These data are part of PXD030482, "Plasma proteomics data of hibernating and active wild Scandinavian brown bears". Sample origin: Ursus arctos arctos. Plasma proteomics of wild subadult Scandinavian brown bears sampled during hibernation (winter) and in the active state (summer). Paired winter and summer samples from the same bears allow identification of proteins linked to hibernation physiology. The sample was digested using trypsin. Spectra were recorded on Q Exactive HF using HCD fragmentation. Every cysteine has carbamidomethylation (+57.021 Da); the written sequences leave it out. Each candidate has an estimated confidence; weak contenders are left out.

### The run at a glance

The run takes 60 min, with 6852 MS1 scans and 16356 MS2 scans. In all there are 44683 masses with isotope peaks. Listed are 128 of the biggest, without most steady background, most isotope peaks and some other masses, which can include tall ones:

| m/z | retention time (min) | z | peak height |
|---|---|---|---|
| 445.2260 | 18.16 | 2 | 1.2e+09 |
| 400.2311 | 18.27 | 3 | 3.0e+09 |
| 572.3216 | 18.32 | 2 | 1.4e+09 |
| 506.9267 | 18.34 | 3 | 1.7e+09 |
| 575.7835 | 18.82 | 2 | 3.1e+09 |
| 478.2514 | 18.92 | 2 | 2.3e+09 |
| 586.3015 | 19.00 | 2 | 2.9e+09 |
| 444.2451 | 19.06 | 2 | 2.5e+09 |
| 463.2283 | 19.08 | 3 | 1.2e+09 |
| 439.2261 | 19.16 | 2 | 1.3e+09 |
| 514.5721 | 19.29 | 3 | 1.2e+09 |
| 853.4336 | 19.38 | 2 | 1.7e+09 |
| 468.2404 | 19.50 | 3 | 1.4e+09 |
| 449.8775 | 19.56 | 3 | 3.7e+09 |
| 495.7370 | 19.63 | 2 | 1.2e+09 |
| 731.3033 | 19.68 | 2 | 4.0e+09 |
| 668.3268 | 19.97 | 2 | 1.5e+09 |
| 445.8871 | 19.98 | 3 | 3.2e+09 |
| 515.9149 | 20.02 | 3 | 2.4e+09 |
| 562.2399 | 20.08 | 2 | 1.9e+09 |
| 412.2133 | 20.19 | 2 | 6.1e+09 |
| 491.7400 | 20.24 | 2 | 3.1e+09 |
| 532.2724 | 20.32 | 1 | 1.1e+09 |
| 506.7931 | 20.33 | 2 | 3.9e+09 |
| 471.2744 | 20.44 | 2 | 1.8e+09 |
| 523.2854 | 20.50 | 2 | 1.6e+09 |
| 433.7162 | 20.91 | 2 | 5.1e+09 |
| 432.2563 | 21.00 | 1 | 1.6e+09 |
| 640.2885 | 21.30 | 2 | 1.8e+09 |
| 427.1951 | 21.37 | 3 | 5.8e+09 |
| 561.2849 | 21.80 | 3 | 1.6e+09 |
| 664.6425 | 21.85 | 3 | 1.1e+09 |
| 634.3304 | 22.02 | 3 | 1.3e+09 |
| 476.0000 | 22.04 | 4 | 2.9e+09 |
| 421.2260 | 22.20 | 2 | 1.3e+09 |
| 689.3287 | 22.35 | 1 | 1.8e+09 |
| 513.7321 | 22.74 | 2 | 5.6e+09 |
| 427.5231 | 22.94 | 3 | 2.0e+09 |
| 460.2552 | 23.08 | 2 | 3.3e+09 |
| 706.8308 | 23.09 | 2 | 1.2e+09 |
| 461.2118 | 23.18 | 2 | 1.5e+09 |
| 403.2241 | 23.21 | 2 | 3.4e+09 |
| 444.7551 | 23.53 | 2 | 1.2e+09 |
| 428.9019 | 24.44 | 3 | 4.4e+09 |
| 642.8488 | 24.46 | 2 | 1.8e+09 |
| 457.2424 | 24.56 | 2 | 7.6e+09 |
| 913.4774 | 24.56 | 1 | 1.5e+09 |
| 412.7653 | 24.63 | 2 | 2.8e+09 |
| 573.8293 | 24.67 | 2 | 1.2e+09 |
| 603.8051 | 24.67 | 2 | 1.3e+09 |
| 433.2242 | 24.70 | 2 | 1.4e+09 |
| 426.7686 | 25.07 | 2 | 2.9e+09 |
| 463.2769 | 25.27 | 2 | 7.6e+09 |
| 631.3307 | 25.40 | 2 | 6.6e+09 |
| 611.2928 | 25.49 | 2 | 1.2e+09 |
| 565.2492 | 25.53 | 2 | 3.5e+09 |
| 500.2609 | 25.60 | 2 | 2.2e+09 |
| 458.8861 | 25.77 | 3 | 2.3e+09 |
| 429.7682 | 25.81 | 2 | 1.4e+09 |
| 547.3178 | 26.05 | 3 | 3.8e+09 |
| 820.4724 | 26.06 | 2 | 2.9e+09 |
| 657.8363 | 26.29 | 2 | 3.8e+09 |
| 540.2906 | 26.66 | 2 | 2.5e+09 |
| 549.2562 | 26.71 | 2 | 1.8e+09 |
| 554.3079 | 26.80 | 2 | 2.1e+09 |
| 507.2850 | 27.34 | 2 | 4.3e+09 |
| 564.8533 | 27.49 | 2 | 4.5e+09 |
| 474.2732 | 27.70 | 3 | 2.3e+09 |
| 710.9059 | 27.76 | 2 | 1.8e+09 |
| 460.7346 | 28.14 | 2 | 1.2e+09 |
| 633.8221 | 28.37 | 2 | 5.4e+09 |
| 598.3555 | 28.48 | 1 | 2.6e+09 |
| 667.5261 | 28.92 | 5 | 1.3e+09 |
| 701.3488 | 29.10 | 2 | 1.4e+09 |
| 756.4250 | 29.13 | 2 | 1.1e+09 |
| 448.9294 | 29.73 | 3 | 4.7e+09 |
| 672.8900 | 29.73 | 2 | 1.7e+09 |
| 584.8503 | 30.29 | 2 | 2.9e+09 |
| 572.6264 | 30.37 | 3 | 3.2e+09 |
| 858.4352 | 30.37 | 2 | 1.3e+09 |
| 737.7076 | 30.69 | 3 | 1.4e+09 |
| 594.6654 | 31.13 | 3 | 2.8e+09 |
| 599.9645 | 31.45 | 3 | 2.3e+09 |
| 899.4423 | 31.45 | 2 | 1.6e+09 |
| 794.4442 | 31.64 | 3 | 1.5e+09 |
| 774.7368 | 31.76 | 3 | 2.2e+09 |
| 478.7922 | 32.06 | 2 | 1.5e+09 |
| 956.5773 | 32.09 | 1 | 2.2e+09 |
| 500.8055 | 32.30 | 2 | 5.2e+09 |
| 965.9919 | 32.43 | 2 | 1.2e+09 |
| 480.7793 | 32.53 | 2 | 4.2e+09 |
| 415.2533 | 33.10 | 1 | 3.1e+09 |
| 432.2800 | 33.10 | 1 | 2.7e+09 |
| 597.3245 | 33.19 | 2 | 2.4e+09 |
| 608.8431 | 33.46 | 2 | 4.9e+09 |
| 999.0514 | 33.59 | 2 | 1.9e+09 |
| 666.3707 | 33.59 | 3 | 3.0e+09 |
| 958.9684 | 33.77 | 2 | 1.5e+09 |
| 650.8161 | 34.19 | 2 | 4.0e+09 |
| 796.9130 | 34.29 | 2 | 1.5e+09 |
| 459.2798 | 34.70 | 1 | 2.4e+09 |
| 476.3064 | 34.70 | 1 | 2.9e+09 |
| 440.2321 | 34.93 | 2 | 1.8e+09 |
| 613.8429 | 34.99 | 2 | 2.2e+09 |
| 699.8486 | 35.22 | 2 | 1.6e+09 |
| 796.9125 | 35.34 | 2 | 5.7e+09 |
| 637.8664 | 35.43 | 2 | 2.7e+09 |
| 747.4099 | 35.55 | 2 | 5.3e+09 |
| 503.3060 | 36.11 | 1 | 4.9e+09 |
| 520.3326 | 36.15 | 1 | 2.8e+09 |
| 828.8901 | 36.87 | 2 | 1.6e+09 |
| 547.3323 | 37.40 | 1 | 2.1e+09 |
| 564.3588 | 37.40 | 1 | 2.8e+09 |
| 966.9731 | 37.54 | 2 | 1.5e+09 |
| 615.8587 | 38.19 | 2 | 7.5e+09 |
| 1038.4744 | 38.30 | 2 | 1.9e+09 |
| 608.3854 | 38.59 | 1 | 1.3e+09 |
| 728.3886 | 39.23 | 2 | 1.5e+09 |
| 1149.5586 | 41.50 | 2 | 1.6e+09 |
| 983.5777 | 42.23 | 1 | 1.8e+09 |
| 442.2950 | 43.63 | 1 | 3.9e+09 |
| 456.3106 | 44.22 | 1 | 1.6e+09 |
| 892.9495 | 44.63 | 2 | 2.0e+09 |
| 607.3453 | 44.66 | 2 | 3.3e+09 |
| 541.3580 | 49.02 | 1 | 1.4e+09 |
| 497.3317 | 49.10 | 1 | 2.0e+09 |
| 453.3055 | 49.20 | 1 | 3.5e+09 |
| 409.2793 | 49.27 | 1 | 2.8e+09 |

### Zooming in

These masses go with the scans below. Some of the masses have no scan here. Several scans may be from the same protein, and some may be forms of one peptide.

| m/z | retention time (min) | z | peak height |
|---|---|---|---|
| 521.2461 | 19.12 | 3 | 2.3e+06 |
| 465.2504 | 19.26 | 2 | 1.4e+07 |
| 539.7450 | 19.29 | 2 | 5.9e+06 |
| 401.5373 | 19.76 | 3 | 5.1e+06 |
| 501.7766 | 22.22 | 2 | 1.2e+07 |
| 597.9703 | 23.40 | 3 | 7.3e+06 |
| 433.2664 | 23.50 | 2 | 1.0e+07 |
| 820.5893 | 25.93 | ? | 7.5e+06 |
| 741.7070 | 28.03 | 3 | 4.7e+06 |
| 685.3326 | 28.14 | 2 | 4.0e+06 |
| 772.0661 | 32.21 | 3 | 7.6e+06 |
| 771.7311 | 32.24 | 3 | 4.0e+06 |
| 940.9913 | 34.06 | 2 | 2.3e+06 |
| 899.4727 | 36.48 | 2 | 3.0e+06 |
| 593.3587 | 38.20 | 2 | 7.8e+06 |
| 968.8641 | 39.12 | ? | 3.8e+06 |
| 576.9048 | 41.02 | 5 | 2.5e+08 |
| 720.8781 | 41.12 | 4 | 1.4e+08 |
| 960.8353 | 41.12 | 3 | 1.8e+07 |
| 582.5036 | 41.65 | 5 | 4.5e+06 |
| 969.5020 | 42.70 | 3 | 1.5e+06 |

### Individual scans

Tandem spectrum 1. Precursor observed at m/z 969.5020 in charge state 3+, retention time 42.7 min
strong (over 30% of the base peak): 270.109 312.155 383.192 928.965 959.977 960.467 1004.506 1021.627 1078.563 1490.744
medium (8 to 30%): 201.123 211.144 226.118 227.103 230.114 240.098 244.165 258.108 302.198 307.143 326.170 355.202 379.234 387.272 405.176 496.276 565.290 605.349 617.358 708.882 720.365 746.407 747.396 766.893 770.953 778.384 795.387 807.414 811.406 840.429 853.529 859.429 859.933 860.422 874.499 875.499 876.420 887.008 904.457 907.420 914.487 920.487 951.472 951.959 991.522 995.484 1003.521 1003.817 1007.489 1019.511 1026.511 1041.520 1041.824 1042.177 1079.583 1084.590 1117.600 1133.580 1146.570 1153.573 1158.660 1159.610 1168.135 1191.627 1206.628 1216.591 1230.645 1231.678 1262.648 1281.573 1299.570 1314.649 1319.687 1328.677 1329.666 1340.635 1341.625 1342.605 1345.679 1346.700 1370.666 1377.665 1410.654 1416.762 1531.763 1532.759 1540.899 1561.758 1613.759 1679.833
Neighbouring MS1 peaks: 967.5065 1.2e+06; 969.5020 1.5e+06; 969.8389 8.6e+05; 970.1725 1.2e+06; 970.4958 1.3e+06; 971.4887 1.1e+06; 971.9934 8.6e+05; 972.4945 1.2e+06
Likeliest peptide: [Delta:H(2)C(2)]-VADALTTAAGHLDDLPGALSALSDLHAHK
Assignment confidence: highly likely, 85%
Other contenders: none found
Source protein: Hemoglobin subunit alpha (HBA, P68235, Ursus maritimus) (or a close relative)
Assigned peaks:
226.118,int PGA
258.108,int ADA
312.155,b3
326.170,int DLP
383.192,b4
496.276,b5
605.349,y5
708.882,y14++
720.365,y6
807.414,y7
920.487,y8
991.522,y9
1078.563,y10
1146.570,y23-H2O++
1191.627,y11
1262.648,b13
1319.687,y13
1346.700,y27-H2O++
1377.665,b14
1416.762,y14
1490.744,b15

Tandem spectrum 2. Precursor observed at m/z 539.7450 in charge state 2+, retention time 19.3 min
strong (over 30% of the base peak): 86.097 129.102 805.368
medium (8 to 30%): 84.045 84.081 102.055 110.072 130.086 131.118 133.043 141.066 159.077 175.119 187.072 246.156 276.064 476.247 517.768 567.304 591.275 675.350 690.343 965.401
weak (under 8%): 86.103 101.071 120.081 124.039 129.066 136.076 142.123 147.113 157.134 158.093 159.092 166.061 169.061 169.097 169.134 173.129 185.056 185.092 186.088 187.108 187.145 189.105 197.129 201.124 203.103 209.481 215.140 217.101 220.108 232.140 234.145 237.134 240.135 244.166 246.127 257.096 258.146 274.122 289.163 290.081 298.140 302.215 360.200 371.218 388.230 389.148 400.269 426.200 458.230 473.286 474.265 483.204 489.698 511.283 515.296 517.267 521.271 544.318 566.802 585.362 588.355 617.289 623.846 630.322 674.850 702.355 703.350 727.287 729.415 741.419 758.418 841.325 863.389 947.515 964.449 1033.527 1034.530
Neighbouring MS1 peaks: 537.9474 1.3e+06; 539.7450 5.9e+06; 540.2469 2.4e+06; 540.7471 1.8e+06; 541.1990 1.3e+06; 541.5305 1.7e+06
Likeliest peptide: ICDVDTEAR
Assignment confidence: almost certain, 99%
Other contenders: none found
Source protein: Coagulation factor XII (F12, A0A452SEA3, Ursus americanus)
Assigned peaks:
84.045,immonium E-H2O
86.097,immonium L/I
102.055,immonium E
133.043,immonium C(cam)
158.093,y1-NH3
175.119,y1
246.127,a2
246.156,y2
274.122,b2
389.148,b3
476.247,y4
483.204,y8++
591.275,y5
690.343,y6
805.368,y7
965.401,y8

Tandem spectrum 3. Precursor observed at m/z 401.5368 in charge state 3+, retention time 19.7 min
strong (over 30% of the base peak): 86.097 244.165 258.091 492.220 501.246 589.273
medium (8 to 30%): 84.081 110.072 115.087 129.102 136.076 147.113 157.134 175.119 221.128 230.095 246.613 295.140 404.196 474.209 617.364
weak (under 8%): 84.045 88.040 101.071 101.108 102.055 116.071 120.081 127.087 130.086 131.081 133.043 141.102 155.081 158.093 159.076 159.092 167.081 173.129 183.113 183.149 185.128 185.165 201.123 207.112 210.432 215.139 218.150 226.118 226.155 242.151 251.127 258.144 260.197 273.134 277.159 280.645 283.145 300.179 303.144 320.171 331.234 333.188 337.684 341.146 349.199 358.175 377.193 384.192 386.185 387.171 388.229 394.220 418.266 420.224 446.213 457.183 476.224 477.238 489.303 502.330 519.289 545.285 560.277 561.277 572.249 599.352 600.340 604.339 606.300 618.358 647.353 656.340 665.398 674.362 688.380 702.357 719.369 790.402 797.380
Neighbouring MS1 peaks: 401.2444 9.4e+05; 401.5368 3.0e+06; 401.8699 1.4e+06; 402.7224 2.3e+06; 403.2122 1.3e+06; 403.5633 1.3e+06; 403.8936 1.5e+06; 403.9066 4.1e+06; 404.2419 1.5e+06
Likeliest peptide: YRGDPIPCPK
Assignment confidence: almost certain, 99%
Other contenders: none found
Source protein: Complement C1s subcomponent (C1S, A0A452SF74, Ursus americanus)
Assigned peaks:
84.081,immonium K-NH3
86.097,immonium L/I
88.040,immonium D
101.108,immonium K
129.102,y1-H2O
130.086,y1-NH3
133.043,immonium C(cam)
136.076,immonium Y
147.113,y1
226.155,y2-H2O
230.095,int PC-CO
244.165,y2
246.613,b4++
251.127,y4++
258.091,int PC
295.140,b5++
303.144,b2-NH3
320.171,b2
349.199,a3
377.193,b3
386.185,y3-H2O
387.171,y3-NH3
404.196,y3
474.209,b4-H2O
492.220,b4
501.246,y4
561.277,a5
572.249,b5-NH3
589.273,b5
674.362,a6
702.357,b6

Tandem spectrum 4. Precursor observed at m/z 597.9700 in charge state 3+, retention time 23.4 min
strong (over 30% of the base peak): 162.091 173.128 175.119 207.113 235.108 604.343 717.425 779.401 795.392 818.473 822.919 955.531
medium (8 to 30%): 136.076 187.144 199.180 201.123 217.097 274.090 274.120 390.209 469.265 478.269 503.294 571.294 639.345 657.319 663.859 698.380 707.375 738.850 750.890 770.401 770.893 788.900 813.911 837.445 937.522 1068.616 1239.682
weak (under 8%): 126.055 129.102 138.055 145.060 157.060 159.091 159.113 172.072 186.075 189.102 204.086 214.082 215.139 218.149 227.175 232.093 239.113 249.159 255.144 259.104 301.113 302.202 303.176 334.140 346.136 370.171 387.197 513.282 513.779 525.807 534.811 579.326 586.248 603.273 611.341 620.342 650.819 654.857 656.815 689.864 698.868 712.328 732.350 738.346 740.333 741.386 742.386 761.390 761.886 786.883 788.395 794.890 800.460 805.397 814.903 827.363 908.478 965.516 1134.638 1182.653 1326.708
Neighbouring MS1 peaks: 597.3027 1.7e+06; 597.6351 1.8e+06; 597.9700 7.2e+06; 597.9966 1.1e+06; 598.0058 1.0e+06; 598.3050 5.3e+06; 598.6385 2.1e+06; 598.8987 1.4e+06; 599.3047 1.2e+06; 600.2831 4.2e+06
Likeliest peptide: FSGSSSGNLHTLTISGAR
Assignment confidence: more likely than not, 75%
Other contenders: none found
Assigned peaks:
145.060,int SG
172.072,int GN
173.128,int IS-CO
175.119,y1
187.144,int TL-CO
201.123,int IS
207.113,a2
214.082,int SGS-H2O
215.139,int TL
217.097,b2-H2O
232.093,int SGS
235.108,b2
239.113,int HT
259.104,int SGN
274.120,b3-H2O
303.176,y3
346.136,int SSGN
390.209,y4
469.265,y9-H2O++
478.269,y9++
503.294,y5
525.807,y10-H2O++
534.811,y10++
604.343,y6
611.341,y12-H2O++
620.342,y12++
654.857,y13-H2O++
663.859,y13++
698.868,y14-NH3++
707.375,y14++
717.425,y7
750.890,y15++
770.401,y16-H2O++
770.893,y16-NH3++
779.401,y16++
800.460,y8-H2O
813.911,y17-H2O++
818.473,y8
822.919,y17++
937.522,y9-H2O
955.531,y9
1068.616,y10
1182.653,y11
1239.682,y12
1326.708,y13

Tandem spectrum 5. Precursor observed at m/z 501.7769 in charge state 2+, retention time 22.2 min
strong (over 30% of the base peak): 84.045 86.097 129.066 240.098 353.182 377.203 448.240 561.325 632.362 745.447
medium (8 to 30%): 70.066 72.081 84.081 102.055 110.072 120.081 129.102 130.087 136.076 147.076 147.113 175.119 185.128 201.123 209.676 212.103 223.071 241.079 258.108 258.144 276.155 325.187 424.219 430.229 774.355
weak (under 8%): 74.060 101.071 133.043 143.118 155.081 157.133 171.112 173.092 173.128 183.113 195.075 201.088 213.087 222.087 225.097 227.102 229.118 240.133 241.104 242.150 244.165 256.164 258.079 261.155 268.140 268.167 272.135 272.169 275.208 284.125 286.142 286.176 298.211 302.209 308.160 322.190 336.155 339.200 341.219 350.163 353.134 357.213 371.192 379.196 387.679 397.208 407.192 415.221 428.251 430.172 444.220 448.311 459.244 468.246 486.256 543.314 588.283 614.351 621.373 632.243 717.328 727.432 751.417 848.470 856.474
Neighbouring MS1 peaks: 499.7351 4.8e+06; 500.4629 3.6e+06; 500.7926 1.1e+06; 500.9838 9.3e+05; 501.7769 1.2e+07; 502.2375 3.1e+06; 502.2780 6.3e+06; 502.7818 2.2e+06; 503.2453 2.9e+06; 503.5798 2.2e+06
Likeliest peptide: EQLALATEK
Assignment confidence: almost certain, 99%
Other contenders: none found
Source protein: Angiotensinogen (AGT, A0A384BZZ9, Ursus maritimus)
Assigned peaks:
74.060,immonium T
84.045,immonium E-H2O
84.081,immonium K-NH3
86.097,immonium L/I
101.071,immonium Q
102.055,a1
129.102,y1-H2O
130.087,y1-NH3
147.113,y1
155.081,int AT-H2O
157.133,int LA-CO
173.092,int AT
185.128,int LA
240.098,b2-H2O
241.079,b2-NH3
242.150,int QL
256.164,int ALA
258.108,b2
258.144,y2-H2O
268.167,int LAT-H2O
276.155,y2
286.176,int LAT
298.211,int LAL
353.182,b3-H2O
357.213,int ALAT
371.192,b3
377.203,y3
415.221,int LATE
424.219,b4-H2O
428.251,y8-H2O++
430.229,y4-H2O
448.240,y4
543.314,y5-H2O
561.325,y5
614.351,y6-H2O
632.362,y6
727.432,y7-H2O
745.447,y7
856.474,y8-NH3

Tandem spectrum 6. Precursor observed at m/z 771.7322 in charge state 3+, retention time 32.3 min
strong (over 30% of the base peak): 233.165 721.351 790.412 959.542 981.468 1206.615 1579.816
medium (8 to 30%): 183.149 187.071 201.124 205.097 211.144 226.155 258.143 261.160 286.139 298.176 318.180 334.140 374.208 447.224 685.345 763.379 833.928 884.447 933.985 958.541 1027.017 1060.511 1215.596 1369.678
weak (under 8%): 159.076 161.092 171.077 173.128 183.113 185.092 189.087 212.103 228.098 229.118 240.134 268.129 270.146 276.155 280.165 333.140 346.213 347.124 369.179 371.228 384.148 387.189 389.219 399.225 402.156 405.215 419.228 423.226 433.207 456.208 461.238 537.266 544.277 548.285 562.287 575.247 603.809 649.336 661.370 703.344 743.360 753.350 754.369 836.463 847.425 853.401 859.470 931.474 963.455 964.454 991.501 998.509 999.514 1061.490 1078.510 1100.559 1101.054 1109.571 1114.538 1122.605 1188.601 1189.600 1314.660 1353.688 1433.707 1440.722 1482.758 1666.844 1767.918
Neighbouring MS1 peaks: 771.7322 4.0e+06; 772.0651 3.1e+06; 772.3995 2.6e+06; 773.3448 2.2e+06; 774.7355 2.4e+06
Likeliest peptide: LFGEVTSPLYPKPYPSNFEK
Assignment confidence: almost certain, 99%
Other contenders: none found
Source protein: Complement C1r subcomponent (C1R, A0A452SF09, Ursus americanus)
Assigned peaks:
159.076,int GE-CO
161.092,int TS-CO
171.077,int TS-H2O
173.128,int VT-CO
183.113,int VT-H2O
183.149,int PL-CO
185.092,int SP
187.071,int GE
189.087,int TS
201.124,int VT
205.097,int FG
211.144,int PL
226.155,int PK
229.118,int EV
233.165,a2
258.143,y2-H2O
261.160,b2
268.129,int GEV-H2O
276.155,y2
280.165,int SPL-H2O
286.139,int GEV
298.176,int SPL
318.180,b3
334.140,int FGE
374.208,int PLY
387.189,int GEVT
389.219,int YPK
399.225,int TSPL
405.215,y3-H2O
419.228,a4
423.226,y3
433.207,int FGEV
447.224,b4
461.238,int SPLY
537.266,y4
575.247,int PSNFE
603.809,y10++
685.345,y11++
703.344,y6-H2O
721.351,y6
790.412,y13++
833.928,y14++
884.447,y15++
933.985,y16++
963.455,y8-H2O
964.454,y8-H2O M+1
981.468,y8
998.509,y17++
1027.017,y18++
1100.559,y19++
1101.054,y19++ M+1
1109.571,y9
1188.601,y10-H2O
1206.615,y10
1369.678,y11
1482.758,y12
1579.816,y13
1666.844,y14

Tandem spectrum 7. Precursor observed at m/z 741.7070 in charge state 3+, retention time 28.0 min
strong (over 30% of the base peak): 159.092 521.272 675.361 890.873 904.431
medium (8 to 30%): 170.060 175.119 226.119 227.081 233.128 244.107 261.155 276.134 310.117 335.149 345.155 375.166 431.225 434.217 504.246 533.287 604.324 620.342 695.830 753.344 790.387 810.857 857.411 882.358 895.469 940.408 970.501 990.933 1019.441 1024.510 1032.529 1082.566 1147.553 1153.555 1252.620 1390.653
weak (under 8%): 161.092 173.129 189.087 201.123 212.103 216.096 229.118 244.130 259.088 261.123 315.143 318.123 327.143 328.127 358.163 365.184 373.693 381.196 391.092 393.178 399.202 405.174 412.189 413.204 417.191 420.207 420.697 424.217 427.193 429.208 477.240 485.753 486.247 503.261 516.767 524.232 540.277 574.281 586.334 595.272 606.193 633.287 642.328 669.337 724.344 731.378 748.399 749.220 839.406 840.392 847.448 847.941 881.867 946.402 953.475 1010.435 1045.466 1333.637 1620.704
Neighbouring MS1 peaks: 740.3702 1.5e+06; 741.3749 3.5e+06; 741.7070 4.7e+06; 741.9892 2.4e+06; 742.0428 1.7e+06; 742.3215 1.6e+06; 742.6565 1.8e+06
Likeliest peptide: TSKNPNSQIVEEFQVPYNK with an M+1 precursor
Assignment confidence: almost certain, 99%
Other contenders: none found
Source protein: Complement C1s subcomponent (C1S, A0A452SF74, Ursus americanus)
Assigned peaks:
159.092,b3++
161.092,a2
189.087,b2
244.130,y2-NH3
261.155,y2
358.163,int VEE
365.184,b7++
375.166,int PYN
405.174,int EFQ
420.207,b8-H2O++
420.697,b8-NH3++
424.217,y3
427.193,int PNSQ
429.208,b8++
431.225,b4
477.240,b9-NH3++
485.753,b9++
503.261,y4-H2O
504.246,y4-NH3
521.272,y4
540.277,int PNSQI
620.342,y5
642.328,b6
731.378,y6-NH3
748.399,y6
839.406,b8-H2O
840.392,b8-NH3
857.411,b8
895.469,y7
953.475,y16++
970.501,b9
1024.510,y8
1153.555,y9
1252.620,y10

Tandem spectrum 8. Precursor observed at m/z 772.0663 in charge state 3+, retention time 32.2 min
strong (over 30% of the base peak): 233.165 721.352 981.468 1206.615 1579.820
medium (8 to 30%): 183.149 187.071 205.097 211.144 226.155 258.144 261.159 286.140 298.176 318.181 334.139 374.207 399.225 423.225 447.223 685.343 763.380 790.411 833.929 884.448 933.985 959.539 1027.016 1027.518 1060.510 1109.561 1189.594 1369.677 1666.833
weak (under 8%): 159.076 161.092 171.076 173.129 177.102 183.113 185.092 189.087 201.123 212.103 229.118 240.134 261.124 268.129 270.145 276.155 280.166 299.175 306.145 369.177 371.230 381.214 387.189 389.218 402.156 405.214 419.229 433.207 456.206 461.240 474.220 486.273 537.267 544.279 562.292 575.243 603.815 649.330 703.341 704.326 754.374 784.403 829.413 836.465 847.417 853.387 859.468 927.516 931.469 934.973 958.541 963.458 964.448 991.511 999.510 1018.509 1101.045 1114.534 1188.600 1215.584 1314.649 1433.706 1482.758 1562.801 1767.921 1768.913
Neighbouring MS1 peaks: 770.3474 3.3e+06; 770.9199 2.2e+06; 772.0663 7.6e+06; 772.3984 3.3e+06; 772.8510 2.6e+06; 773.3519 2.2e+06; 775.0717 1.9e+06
Likeliest peptide: LFGEVTSPLYPKPYPSNFEK with an M+1 precursor
Assignment confidence: almost certain, 99%
Other contenders: none found
Source protein: Complement C1r subcomponent (C1R, A0A452SF09, Ursus americanus)
Assigned peaks:
159.076,int GE-CO
161.092,int TS-CO
171.076,int TS-H2O
173.129,int VT-CO
177.102,int FG-CO
183.113,int VT-H2O
183.149,int PL-CO
185.092,int SP
187.071,int GE
189.087,int TS
201.123,int VT
205.097,int FG
211.144,int PL
226.155,int PK
229.118,int EV
233.165,a2
258.144,y2-H2O
261.124,int YP
261.159,b2
268.129,int GEV-H2O
276.155,y2
280.166,int SPL-H2O
286.140,int GEV
298.176,int SPL
318.181,b3
334.139,int FGE
374.207,int PLY
387.189,int GEVT
389.218,int YPK
399.225,int TSPL
405.214,y3-H2O
419.229,a4
423.225,y3
433.207,int FGEV
447.223,b4
461.240,int SPLY
486.273,int YPKP
537.267,y4
575.243,int PSNFE
603.815,y10++
685.343,y11++
703.341,y6-H2O
704.326,y6-NH3
721.352,y6
790.411,y13++
833.929,y14++
884.448,y15++
933.985,y16++
963.458,y8-H2O
964.448,y8-NH3
981.468,y8
1018.509,y18-NH3++
1027.016,y18++
1027.518,y18++ M+1
1109.561,y9
1188.600,y10-H2O
1189.594,y10-NH3
1206.615,y10
1369.677,y11
1482.758,y12
1562.801,y13-NH3
1579.820,y13
1666.833,y14

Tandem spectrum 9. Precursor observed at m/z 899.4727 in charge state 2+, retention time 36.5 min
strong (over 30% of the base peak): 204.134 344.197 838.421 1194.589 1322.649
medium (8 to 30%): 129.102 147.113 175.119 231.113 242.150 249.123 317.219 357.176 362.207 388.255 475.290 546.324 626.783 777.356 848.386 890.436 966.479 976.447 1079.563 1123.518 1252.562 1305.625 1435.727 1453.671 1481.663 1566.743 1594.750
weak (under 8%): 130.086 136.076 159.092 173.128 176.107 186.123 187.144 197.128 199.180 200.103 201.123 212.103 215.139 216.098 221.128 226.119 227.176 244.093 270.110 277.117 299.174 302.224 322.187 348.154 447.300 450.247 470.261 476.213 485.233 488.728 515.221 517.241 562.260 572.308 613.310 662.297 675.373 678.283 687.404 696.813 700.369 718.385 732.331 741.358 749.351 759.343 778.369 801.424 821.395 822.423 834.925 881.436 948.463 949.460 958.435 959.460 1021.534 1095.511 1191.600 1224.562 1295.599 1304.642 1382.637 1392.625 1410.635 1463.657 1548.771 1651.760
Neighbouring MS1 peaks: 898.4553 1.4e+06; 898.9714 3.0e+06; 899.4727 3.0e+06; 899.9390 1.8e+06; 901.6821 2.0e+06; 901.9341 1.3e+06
Likeliest peptide: FTIIQDLQPQYQFR with an M+1 precursor
Assignment confidence: almost certain, 99%
Other contenders: none found
Source protein: Complement C1r subcomponent (C1R, A0A452SF09, Ursus americanus)
Assigned peaks:
136.076,immonium Y
175.119,y1
187.144,int TI-CO
197.128,int TI-H2O
199.180,int II-CO
215.139,int TI
216.098,int QD-CO
221.128,a2
226.119,int QP
227.176,int II
231.113,b2-H2O
242.150,int IQ
244.093,int QD
249.123,b2
322.187,y2
344.197,b3-H2O
357.176,int IQD
362.207,b3
450.247,y3
470.261,int IIQD
475.290,b4
485.233,int QDLQ
517.241,int QPQY
613.310,y4
700.369,b6-H2O
821.395,y6-NH3
838.421,y6
949.460,y7-NH3
966.479,y7
1079.563,y8
1194.589,y9
1304.642,y10-H2O
1305.625,y10-NH3
1322.649,y10
1435.727,y11

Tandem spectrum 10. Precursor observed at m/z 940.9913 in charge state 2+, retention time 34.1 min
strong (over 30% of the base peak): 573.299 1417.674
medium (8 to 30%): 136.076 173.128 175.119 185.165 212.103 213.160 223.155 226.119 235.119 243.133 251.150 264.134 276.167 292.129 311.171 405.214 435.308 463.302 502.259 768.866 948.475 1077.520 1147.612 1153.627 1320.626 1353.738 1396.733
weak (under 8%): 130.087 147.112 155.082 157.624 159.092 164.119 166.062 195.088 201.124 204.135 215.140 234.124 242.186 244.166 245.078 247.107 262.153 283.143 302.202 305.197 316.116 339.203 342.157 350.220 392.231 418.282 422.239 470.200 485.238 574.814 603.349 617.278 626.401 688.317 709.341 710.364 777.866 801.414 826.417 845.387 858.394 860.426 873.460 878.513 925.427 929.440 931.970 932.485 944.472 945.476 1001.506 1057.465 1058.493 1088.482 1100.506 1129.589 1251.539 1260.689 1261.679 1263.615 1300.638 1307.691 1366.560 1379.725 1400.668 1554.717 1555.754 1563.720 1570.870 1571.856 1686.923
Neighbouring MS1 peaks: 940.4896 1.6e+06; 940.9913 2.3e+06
Likeliest peptide: VIIHPGWEFLDAPETR with an M+1 precursor
Assignment confidence: almost certain, 99%
Other contenders: none found
Source protein: Complement C1s subcomponent (C1S, A0A452SF74, Ursus americanus)
Assigned peaks:
155.082,int PG
159.092,immonium W
175.119,y1
185.165,a2
213.160,b2
223.155,int IH-CO
235.119,int HP
251.150,int IH
276.167,y2
405.214,y3
435.308,a4
463.302,b4
470.200,int PGWE
485.238,y4-NH3
502.259,y4
573.299,y5
688.317,y6
709.341,y12++
768.866,y13-H2O++
777.866,y13++
801.414,y7
931.970,prec-NH3++
932.485,b8
948.475,y8
1077.520,y9
1263.615,y10
1307.691,b11
1320.626,y11
1400.668,y12-NH3
1417.674,y12
1554.717,y13

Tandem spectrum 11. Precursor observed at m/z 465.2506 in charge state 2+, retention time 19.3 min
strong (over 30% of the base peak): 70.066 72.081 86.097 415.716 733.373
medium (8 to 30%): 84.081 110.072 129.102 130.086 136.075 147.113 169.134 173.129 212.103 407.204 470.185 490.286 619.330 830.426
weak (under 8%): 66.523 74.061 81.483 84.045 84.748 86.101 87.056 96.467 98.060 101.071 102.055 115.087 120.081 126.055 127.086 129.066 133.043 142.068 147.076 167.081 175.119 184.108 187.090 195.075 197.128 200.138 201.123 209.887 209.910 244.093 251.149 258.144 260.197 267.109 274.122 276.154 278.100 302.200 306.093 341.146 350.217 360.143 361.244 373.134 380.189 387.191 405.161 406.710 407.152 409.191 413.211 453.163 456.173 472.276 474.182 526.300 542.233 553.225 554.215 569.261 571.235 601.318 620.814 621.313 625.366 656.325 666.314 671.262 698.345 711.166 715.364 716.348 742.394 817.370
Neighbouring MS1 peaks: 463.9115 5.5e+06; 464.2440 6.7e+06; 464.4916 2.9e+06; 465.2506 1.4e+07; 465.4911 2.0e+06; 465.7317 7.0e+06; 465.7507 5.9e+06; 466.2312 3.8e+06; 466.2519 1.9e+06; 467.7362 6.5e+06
Likeliest peptide: VPNEETLK
Assignment confidence: almost certain, 99%
Other contenders: none found
Source protein: Complement C1s subcomponent (C1S, A0A452SF74, Ursus americanus)
Assigned peaks:
70.066,immonium P
72.081,immonium V
74.061,immonium T
84.045,immonium E-H2O
84.081,immonium K-NH3
86.097,immonium L/I
87.056,immonium N
102.055,immonium E
129.102,y1-H2O
130.086,y1-NH3
147.113,y1
169.134,a2
184.108,int PN-CO
197.128,b2
212.103,int PN
244.093,int NE
260.197,y2
341.146,int PNE
361.244,y3
373.134,int NEE
406.710,y7-H2O++
407.204,y7-NH3++
415.716,y7++
470.185,int PNEE
472.276,y4-H2O
474.182,int NEET
490.286,y4
569.261,b5
571.235,int PNEET
601.318,y5-H2O
619.330,y5
715.364,y6-H2O
716.348,y6-NH3
733.373,y6
830.426,y7

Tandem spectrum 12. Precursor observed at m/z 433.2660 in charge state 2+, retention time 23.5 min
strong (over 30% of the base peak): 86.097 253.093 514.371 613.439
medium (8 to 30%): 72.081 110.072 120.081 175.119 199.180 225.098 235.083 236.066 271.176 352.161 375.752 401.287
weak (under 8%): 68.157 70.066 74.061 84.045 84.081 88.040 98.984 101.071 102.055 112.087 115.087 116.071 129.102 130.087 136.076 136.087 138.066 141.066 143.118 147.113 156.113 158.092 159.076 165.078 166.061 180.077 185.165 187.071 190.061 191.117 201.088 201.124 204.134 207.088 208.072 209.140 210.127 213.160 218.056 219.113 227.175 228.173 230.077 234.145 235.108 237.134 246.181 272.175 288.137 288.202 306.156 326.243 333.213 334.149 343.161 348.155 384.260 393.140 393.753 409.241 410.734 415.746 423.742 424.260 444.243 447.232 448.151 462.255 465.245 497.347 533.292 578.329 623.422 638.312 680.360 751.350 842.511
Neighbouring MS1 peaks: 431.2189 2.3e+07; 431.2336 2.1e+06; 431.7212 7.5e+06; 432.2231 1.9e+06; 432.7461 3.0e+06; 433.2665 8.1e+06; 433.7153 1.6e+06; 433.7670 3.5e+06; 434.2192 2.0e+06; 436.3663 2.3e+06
Likeliest peptide: DHVILLR
Assignment confidence: almost certain, 99%
Other contenders: none found
Source protein: Complement C1s subcomponent (C1S, A0A452SF74, Ursus americanus)
Assigned peaks:
72.081,immonium V
86.097,immonium L/I
88.040,a1
110.072,immonium H
112.087,immonium R-NH3
158.092,y1-NH3
175.119,y1
185.165,int VI-CO
199.180,int IL-CO
209.140,int HV-CO
213.160,int VI
225.098,a2
227.175,int IL
235.083,b2-H2O
237.134,int HV
253.093,b2
271.176,y2-NH3
288.202,y2
326.243,int VIL
334.149,b3-H2O
352.161,b3
375.752,y6++
384.260,y3-NH3
401.287,y3
424.260,prec-H2O++
447.232,b4-H2O
465.245,b4
497.347,y4-NH3
514.371,y4
578.329,b5
613.439,y5
Likely interfering peptide: ADFAEVSK (2+, m/z 433.72): y1 147.113, b2 187.071, y2 234.145, y3 333.213, y4 462.255, y5 533.292, y6 680.360

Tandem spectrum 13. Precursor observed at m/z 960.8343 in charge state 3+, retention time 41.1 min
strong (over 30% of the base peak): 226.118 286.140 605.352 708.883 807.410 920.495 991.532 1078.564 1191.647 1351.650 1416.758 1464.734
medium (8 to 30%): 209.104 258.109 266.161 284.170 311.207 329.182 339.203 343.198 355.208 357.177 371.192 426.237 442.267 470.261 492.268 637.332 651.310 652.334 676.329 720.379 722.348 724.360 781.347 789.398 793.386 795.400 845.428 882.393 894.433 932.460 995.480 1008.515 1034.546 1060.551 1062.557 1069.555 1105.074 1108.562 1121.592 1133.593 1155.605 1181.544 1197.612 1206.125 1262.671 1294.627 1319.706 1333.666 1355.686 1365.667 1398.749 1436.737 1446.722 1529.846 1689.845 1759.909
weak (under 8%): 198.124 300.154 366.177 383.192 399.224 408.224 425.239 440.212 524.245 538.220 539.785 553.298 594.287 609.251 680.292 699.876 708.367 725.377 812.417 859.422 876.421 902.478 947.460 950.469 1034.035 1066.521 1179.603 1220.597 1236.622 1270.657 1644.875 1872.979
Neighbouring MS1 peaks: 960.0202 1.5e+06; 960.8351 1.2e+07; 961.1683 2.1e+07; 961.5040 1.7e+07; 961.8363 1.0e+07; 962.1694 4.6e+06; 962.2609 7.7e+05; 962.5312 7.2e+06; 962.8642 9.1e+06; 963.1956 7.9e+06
Relative to scan 1, this peptide measures about 26.00 Da lighter. Recurring here: that scan's y7, y8, y9, y10, y11, y13, y14 and y14++. Moved by the same mass: scan 1's b5 to 470.261, b13 to 1236.622, b14 to 1351.650, b15 to 1464.734.
Likeliest peptide: VADALTTAAGHLDDLPGALSALSDLHAHK
Assignment confidence: almost certain, 99%
Other contenders: none found
Source protein: Hemoglobin subunit alpha (HBA, P68235, Ursus maritimus) (or a close relative)
Assigned peaks:
209.104,int HA
226.118,int PGA
258.109,int ADA
266.161,y2-H2O
284.170,y2
286.140,b3
300.154,int DAL
329.182,a4
339.203,int LPGA
343.198,int ALSA
355.208,y3
357.177,b4
366.177,int HLD
371.192,int ADAL
383.192,int DLPG
426.237,int PGALS
442.267,a5
470.261,b5
492.268,y4
539.785,y10++
553.298,b6-H2O
605.352,y5
676.329,b14++
699.876,y14-H2O++
708.883,y14++
720.379,y6
725.377,b8-H2O
789.398,y7-H2O
807.410,y7
845.428,b18++
902.478,y8-H2O
920.495,y8
991.532,y9
1008.515,b11
1034.035,y20++
1034.546,y20++ M+1
1060.551,y10-H2O
1069.555,y21++
1078.564,y10
1105.074,y22++
1121.592,b12
1155.605,y23++
1191.647,y11
1197.612,y24-NH3++
1206.125,y24++
1236.622,b13
1319.706,y13
1351.650,b14
1355.686,y27++
1398.749,y14-H2O
1416.758,y14
1436.737,a15
1446.722,b15-H2O
1464.734,b15
1529.846,y15
1644.875,y16
1689.845,b18
1759.909,y17
1872.979,y18

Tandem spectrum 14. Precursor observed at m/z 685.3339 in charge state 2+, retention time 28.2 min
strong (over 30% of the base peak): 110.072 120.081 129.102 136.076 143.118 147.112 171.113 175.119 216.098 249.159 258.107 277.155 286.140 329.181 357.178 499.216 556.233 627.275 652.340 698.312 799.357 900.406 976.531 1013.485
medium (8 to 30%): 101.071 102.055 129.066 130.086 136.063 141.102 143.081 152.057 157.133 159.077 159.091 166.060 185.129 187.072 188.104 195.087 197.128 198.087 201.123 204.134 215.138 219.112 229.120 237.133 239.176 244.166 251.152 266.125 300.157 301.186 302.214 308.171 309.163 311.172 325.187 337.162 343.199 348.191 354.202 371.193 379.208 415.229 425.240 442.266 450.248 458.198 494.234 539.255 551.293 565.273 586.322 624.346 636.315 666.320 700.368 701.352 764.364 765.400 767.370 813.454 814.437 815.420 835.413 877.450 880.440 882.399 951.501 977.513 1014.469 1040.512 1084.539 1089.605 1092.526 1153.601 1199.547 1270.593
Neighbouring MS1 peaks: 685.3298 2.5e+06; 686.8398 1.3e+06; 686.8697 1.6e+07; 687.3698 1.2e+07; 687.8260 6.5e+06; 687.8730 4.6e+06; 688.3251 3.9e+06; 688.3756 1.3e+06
Likeliest peptide: VADALTTAAGHLDD
Assignment confidence: almost certain, 99%
Other contenders: none found
Source protein: Hemoglobin subunit alpha (HBA, P68235, Ursus maritimus) (or a close relative)
Assigned peaks:
110.072,immonium H
143.118,a2
171.113,b2
258.107,int ADA
266.125,int AGH
286.140,b3
300.157,int DAL
308.171,int GHL
329.181,a4
337.162,int AAGH
357.178,b4
371.193,int ADAL
379.208,int AGHL
499.216,y4
556.233,y5
627.275,y6
698.312,y7
799.357,y8
814.437,b9
882.399,y9-H2O
900.406,y9
1013.485,y10
1084.539,y11
1199.547,y12
1270.593,y13

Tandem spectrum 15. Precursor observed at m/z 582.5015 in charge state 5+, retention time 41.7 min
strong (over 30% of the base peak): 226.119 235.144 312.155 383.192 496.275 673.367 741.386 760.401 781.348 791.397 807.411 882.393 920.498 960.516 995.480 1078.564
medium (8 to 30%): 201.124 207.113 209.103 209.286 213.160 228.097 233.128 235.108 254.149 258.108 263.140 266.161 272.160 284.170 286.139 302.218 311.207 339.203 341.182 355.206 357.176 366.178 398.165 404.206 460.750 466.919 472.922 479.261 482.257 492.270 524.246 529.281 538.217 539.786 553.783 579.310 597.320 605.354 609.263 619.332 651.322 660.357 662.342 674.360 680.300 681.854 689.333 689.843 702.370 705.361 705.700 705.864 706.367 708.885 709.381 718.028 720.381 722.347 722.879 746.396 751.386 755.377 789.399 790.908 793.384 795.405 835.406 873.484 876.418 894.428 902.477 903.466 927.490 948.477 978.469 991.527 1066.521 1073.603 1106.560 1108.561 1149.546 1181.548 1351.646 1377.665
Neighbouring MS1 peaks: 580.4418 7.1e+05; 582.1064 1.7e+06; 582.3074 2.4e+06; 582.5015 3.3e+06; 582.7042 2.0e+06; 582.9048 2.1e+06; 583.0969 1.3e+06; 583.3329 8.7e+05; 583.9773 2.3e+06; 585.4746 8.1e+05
Relative to scan 13, this peptide measures about 27.99 Da heavier. Recurring here: scan 13's y2, y3, y4, y5, y6, y7, y8 and y9. Moved by the same mass, divided by the ion's charge: scan 13's y10 to 1106.560, y10++ to 553.783, y14++ to 722.879.
Likeliest peptide: VADALTTAAGHLDDLPGALS[Formyl]ALSDLHAHK
Assignment confidence: about even, 55%
Other contenders: VADALT[Formyl]TAAGHLDDLPGALSALSDLHAHK (less likely, 10%); VADALTT[Formyl]AAGHLDDLPGALSALSDLHAHK (less likely, 10%)
The peaks do not settle the modification site.
Source protein: Hemoglobin subunit alpha (HBA, P68235, Ursus maritimus) (or a close relative), if the peptide is right
Assigned peaks under the best match:
226.119,int PGA
254.149,int ALS-H2O
258.108,int ADA
266.161,y2-H2O
272.160,int ALS
284.170,y2
286.139,b3
339.203,int LPGA
355.206,y3
357.176,b4
366.178,int HLD
383.192,int DLPG
404.206,y7++
460.750,y8++
482.257,y14+++
492.270,y4
496.275,y9++
553.783,y10++
605.354,y5
674.360,y13++
702.370,y6-H2O
720.381,y6
722.879,y14++
746.396,y22+++
789.399,y7-H2O
807.411,y7
902.477,y8-H2O
903.466,y8-NH3
920.498,y8
991.527,y9
1106.560,y10
1351.646,b14

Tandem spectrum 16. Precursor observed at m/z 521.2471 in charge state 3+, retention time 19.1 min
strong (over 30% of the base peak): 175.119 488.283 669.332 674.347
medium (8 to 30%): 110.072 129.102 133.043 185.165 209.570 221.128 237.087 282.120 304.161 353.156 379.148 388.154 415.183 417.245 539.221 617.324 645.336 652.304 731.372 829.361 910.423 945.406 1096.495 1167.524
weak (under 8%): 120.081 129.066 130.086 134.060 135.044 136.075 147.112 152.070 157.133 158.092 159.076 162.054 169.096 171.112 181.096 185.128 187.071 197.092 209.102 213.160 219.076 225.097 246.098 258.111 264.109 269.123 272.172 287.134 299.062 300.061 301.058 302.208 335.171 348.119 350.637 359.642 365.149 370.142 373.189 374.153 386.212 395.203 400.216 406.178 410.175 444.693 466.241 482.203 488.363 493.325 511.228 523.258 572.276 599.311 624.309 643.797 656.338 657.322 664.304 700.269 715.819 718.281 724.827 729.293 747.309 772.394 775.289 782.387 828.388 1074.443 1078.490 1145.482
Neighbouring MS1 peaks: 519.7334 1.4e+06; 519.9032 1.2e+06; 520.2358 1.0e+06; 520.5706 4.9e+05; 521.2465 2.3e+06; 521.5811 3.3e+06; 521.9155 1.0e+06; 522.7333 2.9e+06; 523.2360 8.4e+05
Likeliest peptide: not identified

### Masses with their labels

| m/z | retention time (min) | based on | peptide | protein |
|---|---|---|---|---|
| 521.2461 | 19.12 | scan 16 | unassigned | - |
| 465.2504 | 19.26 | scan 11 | VPNEETLK | C1S |
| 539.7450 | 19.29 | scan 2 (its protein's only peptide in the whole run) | ICDVDTEAR | F12 (rests on one peptide) |
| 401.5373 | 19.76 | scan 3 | YRGDPIPCPK | C1S |
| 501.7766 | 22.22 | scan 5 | EQLALATEK | AGT |
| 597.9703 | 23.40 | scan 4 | FSGSSSGNLHTLTISGAR (uncertain) | - |
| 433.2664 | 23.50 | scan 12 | DHVILLR | C1S |
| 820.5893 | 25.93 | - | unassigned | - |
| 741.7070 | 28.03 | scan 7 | TSKNPNSQIVEEFQVPYNK with an M+1 precursor | C1S |
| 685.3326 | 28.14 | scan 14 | VADALTTAAGHLDD | HBA (or a close relative) |
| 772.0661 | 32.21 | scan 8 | LFGEVTSPLYPKPYPSNFEK with an M+1 precursor | C1R |
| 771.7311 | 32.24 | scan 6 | LFGEVTSPLYPKPYPSNFEK | C1R |
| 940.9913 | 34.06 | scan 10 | VIIHPGWEFLDAPETR with an M+1 precursor | C1S |
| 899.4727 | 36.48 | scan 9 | FTIIQDLQPQYQFR with an M+1 precursor | C1R |
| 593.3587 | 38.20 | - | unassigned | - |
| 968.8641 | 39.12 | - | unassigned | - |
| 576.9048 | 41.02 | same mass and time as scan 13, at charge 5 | VADALTTAAGHLDDLPGALSALSDLHAHK | HBA (or a close relative) |
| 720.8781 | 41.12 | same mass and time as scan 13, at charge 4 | VADALTTAAGHLDDLPGALSALSDLHAHK | HBA (or a close relative) |
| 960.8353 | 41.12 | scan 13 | VADALTTAAGHLDDLPGALSALSDLHAHK | HBA (or a close relative) |
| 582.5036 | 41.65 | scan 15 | VADALTTAAGHLDDLPGALS[Formyl]ALSDLHAHK (uncertain) | HBA (or a close relative), if the peptide is right |
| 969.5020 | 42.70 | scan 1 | [Delta:H(2)C(2)]-VADALTTAAGHLDDLPGALSALSDLHAHK | HBA (or a close relative) |

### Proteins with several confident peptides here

- Scans 1, 13 and 14: 2 peptides of Hemoglobin subunit alpha (HBA, P68235, Ursus maritimus). These scans cover residues 63-91 of its 142 residues. Scan 15 may belong here too.
- Scans 3, 7, 10, 11 and 12: 5 peptides of Complement C1s subcomponent (C1S, A0A452SF74, Ursus americanus). These scans cover residues 93-111, 293-302, 514-529, 583-589 and 646-653 of its 695 residues.
- Scans 6, 8 and 9: 2 peptides of Complement C1r subcomponent (C1R, A0A452SF09, Ursus americanus). These scans cover residues 33-52 and 326-339 of its 713 residues.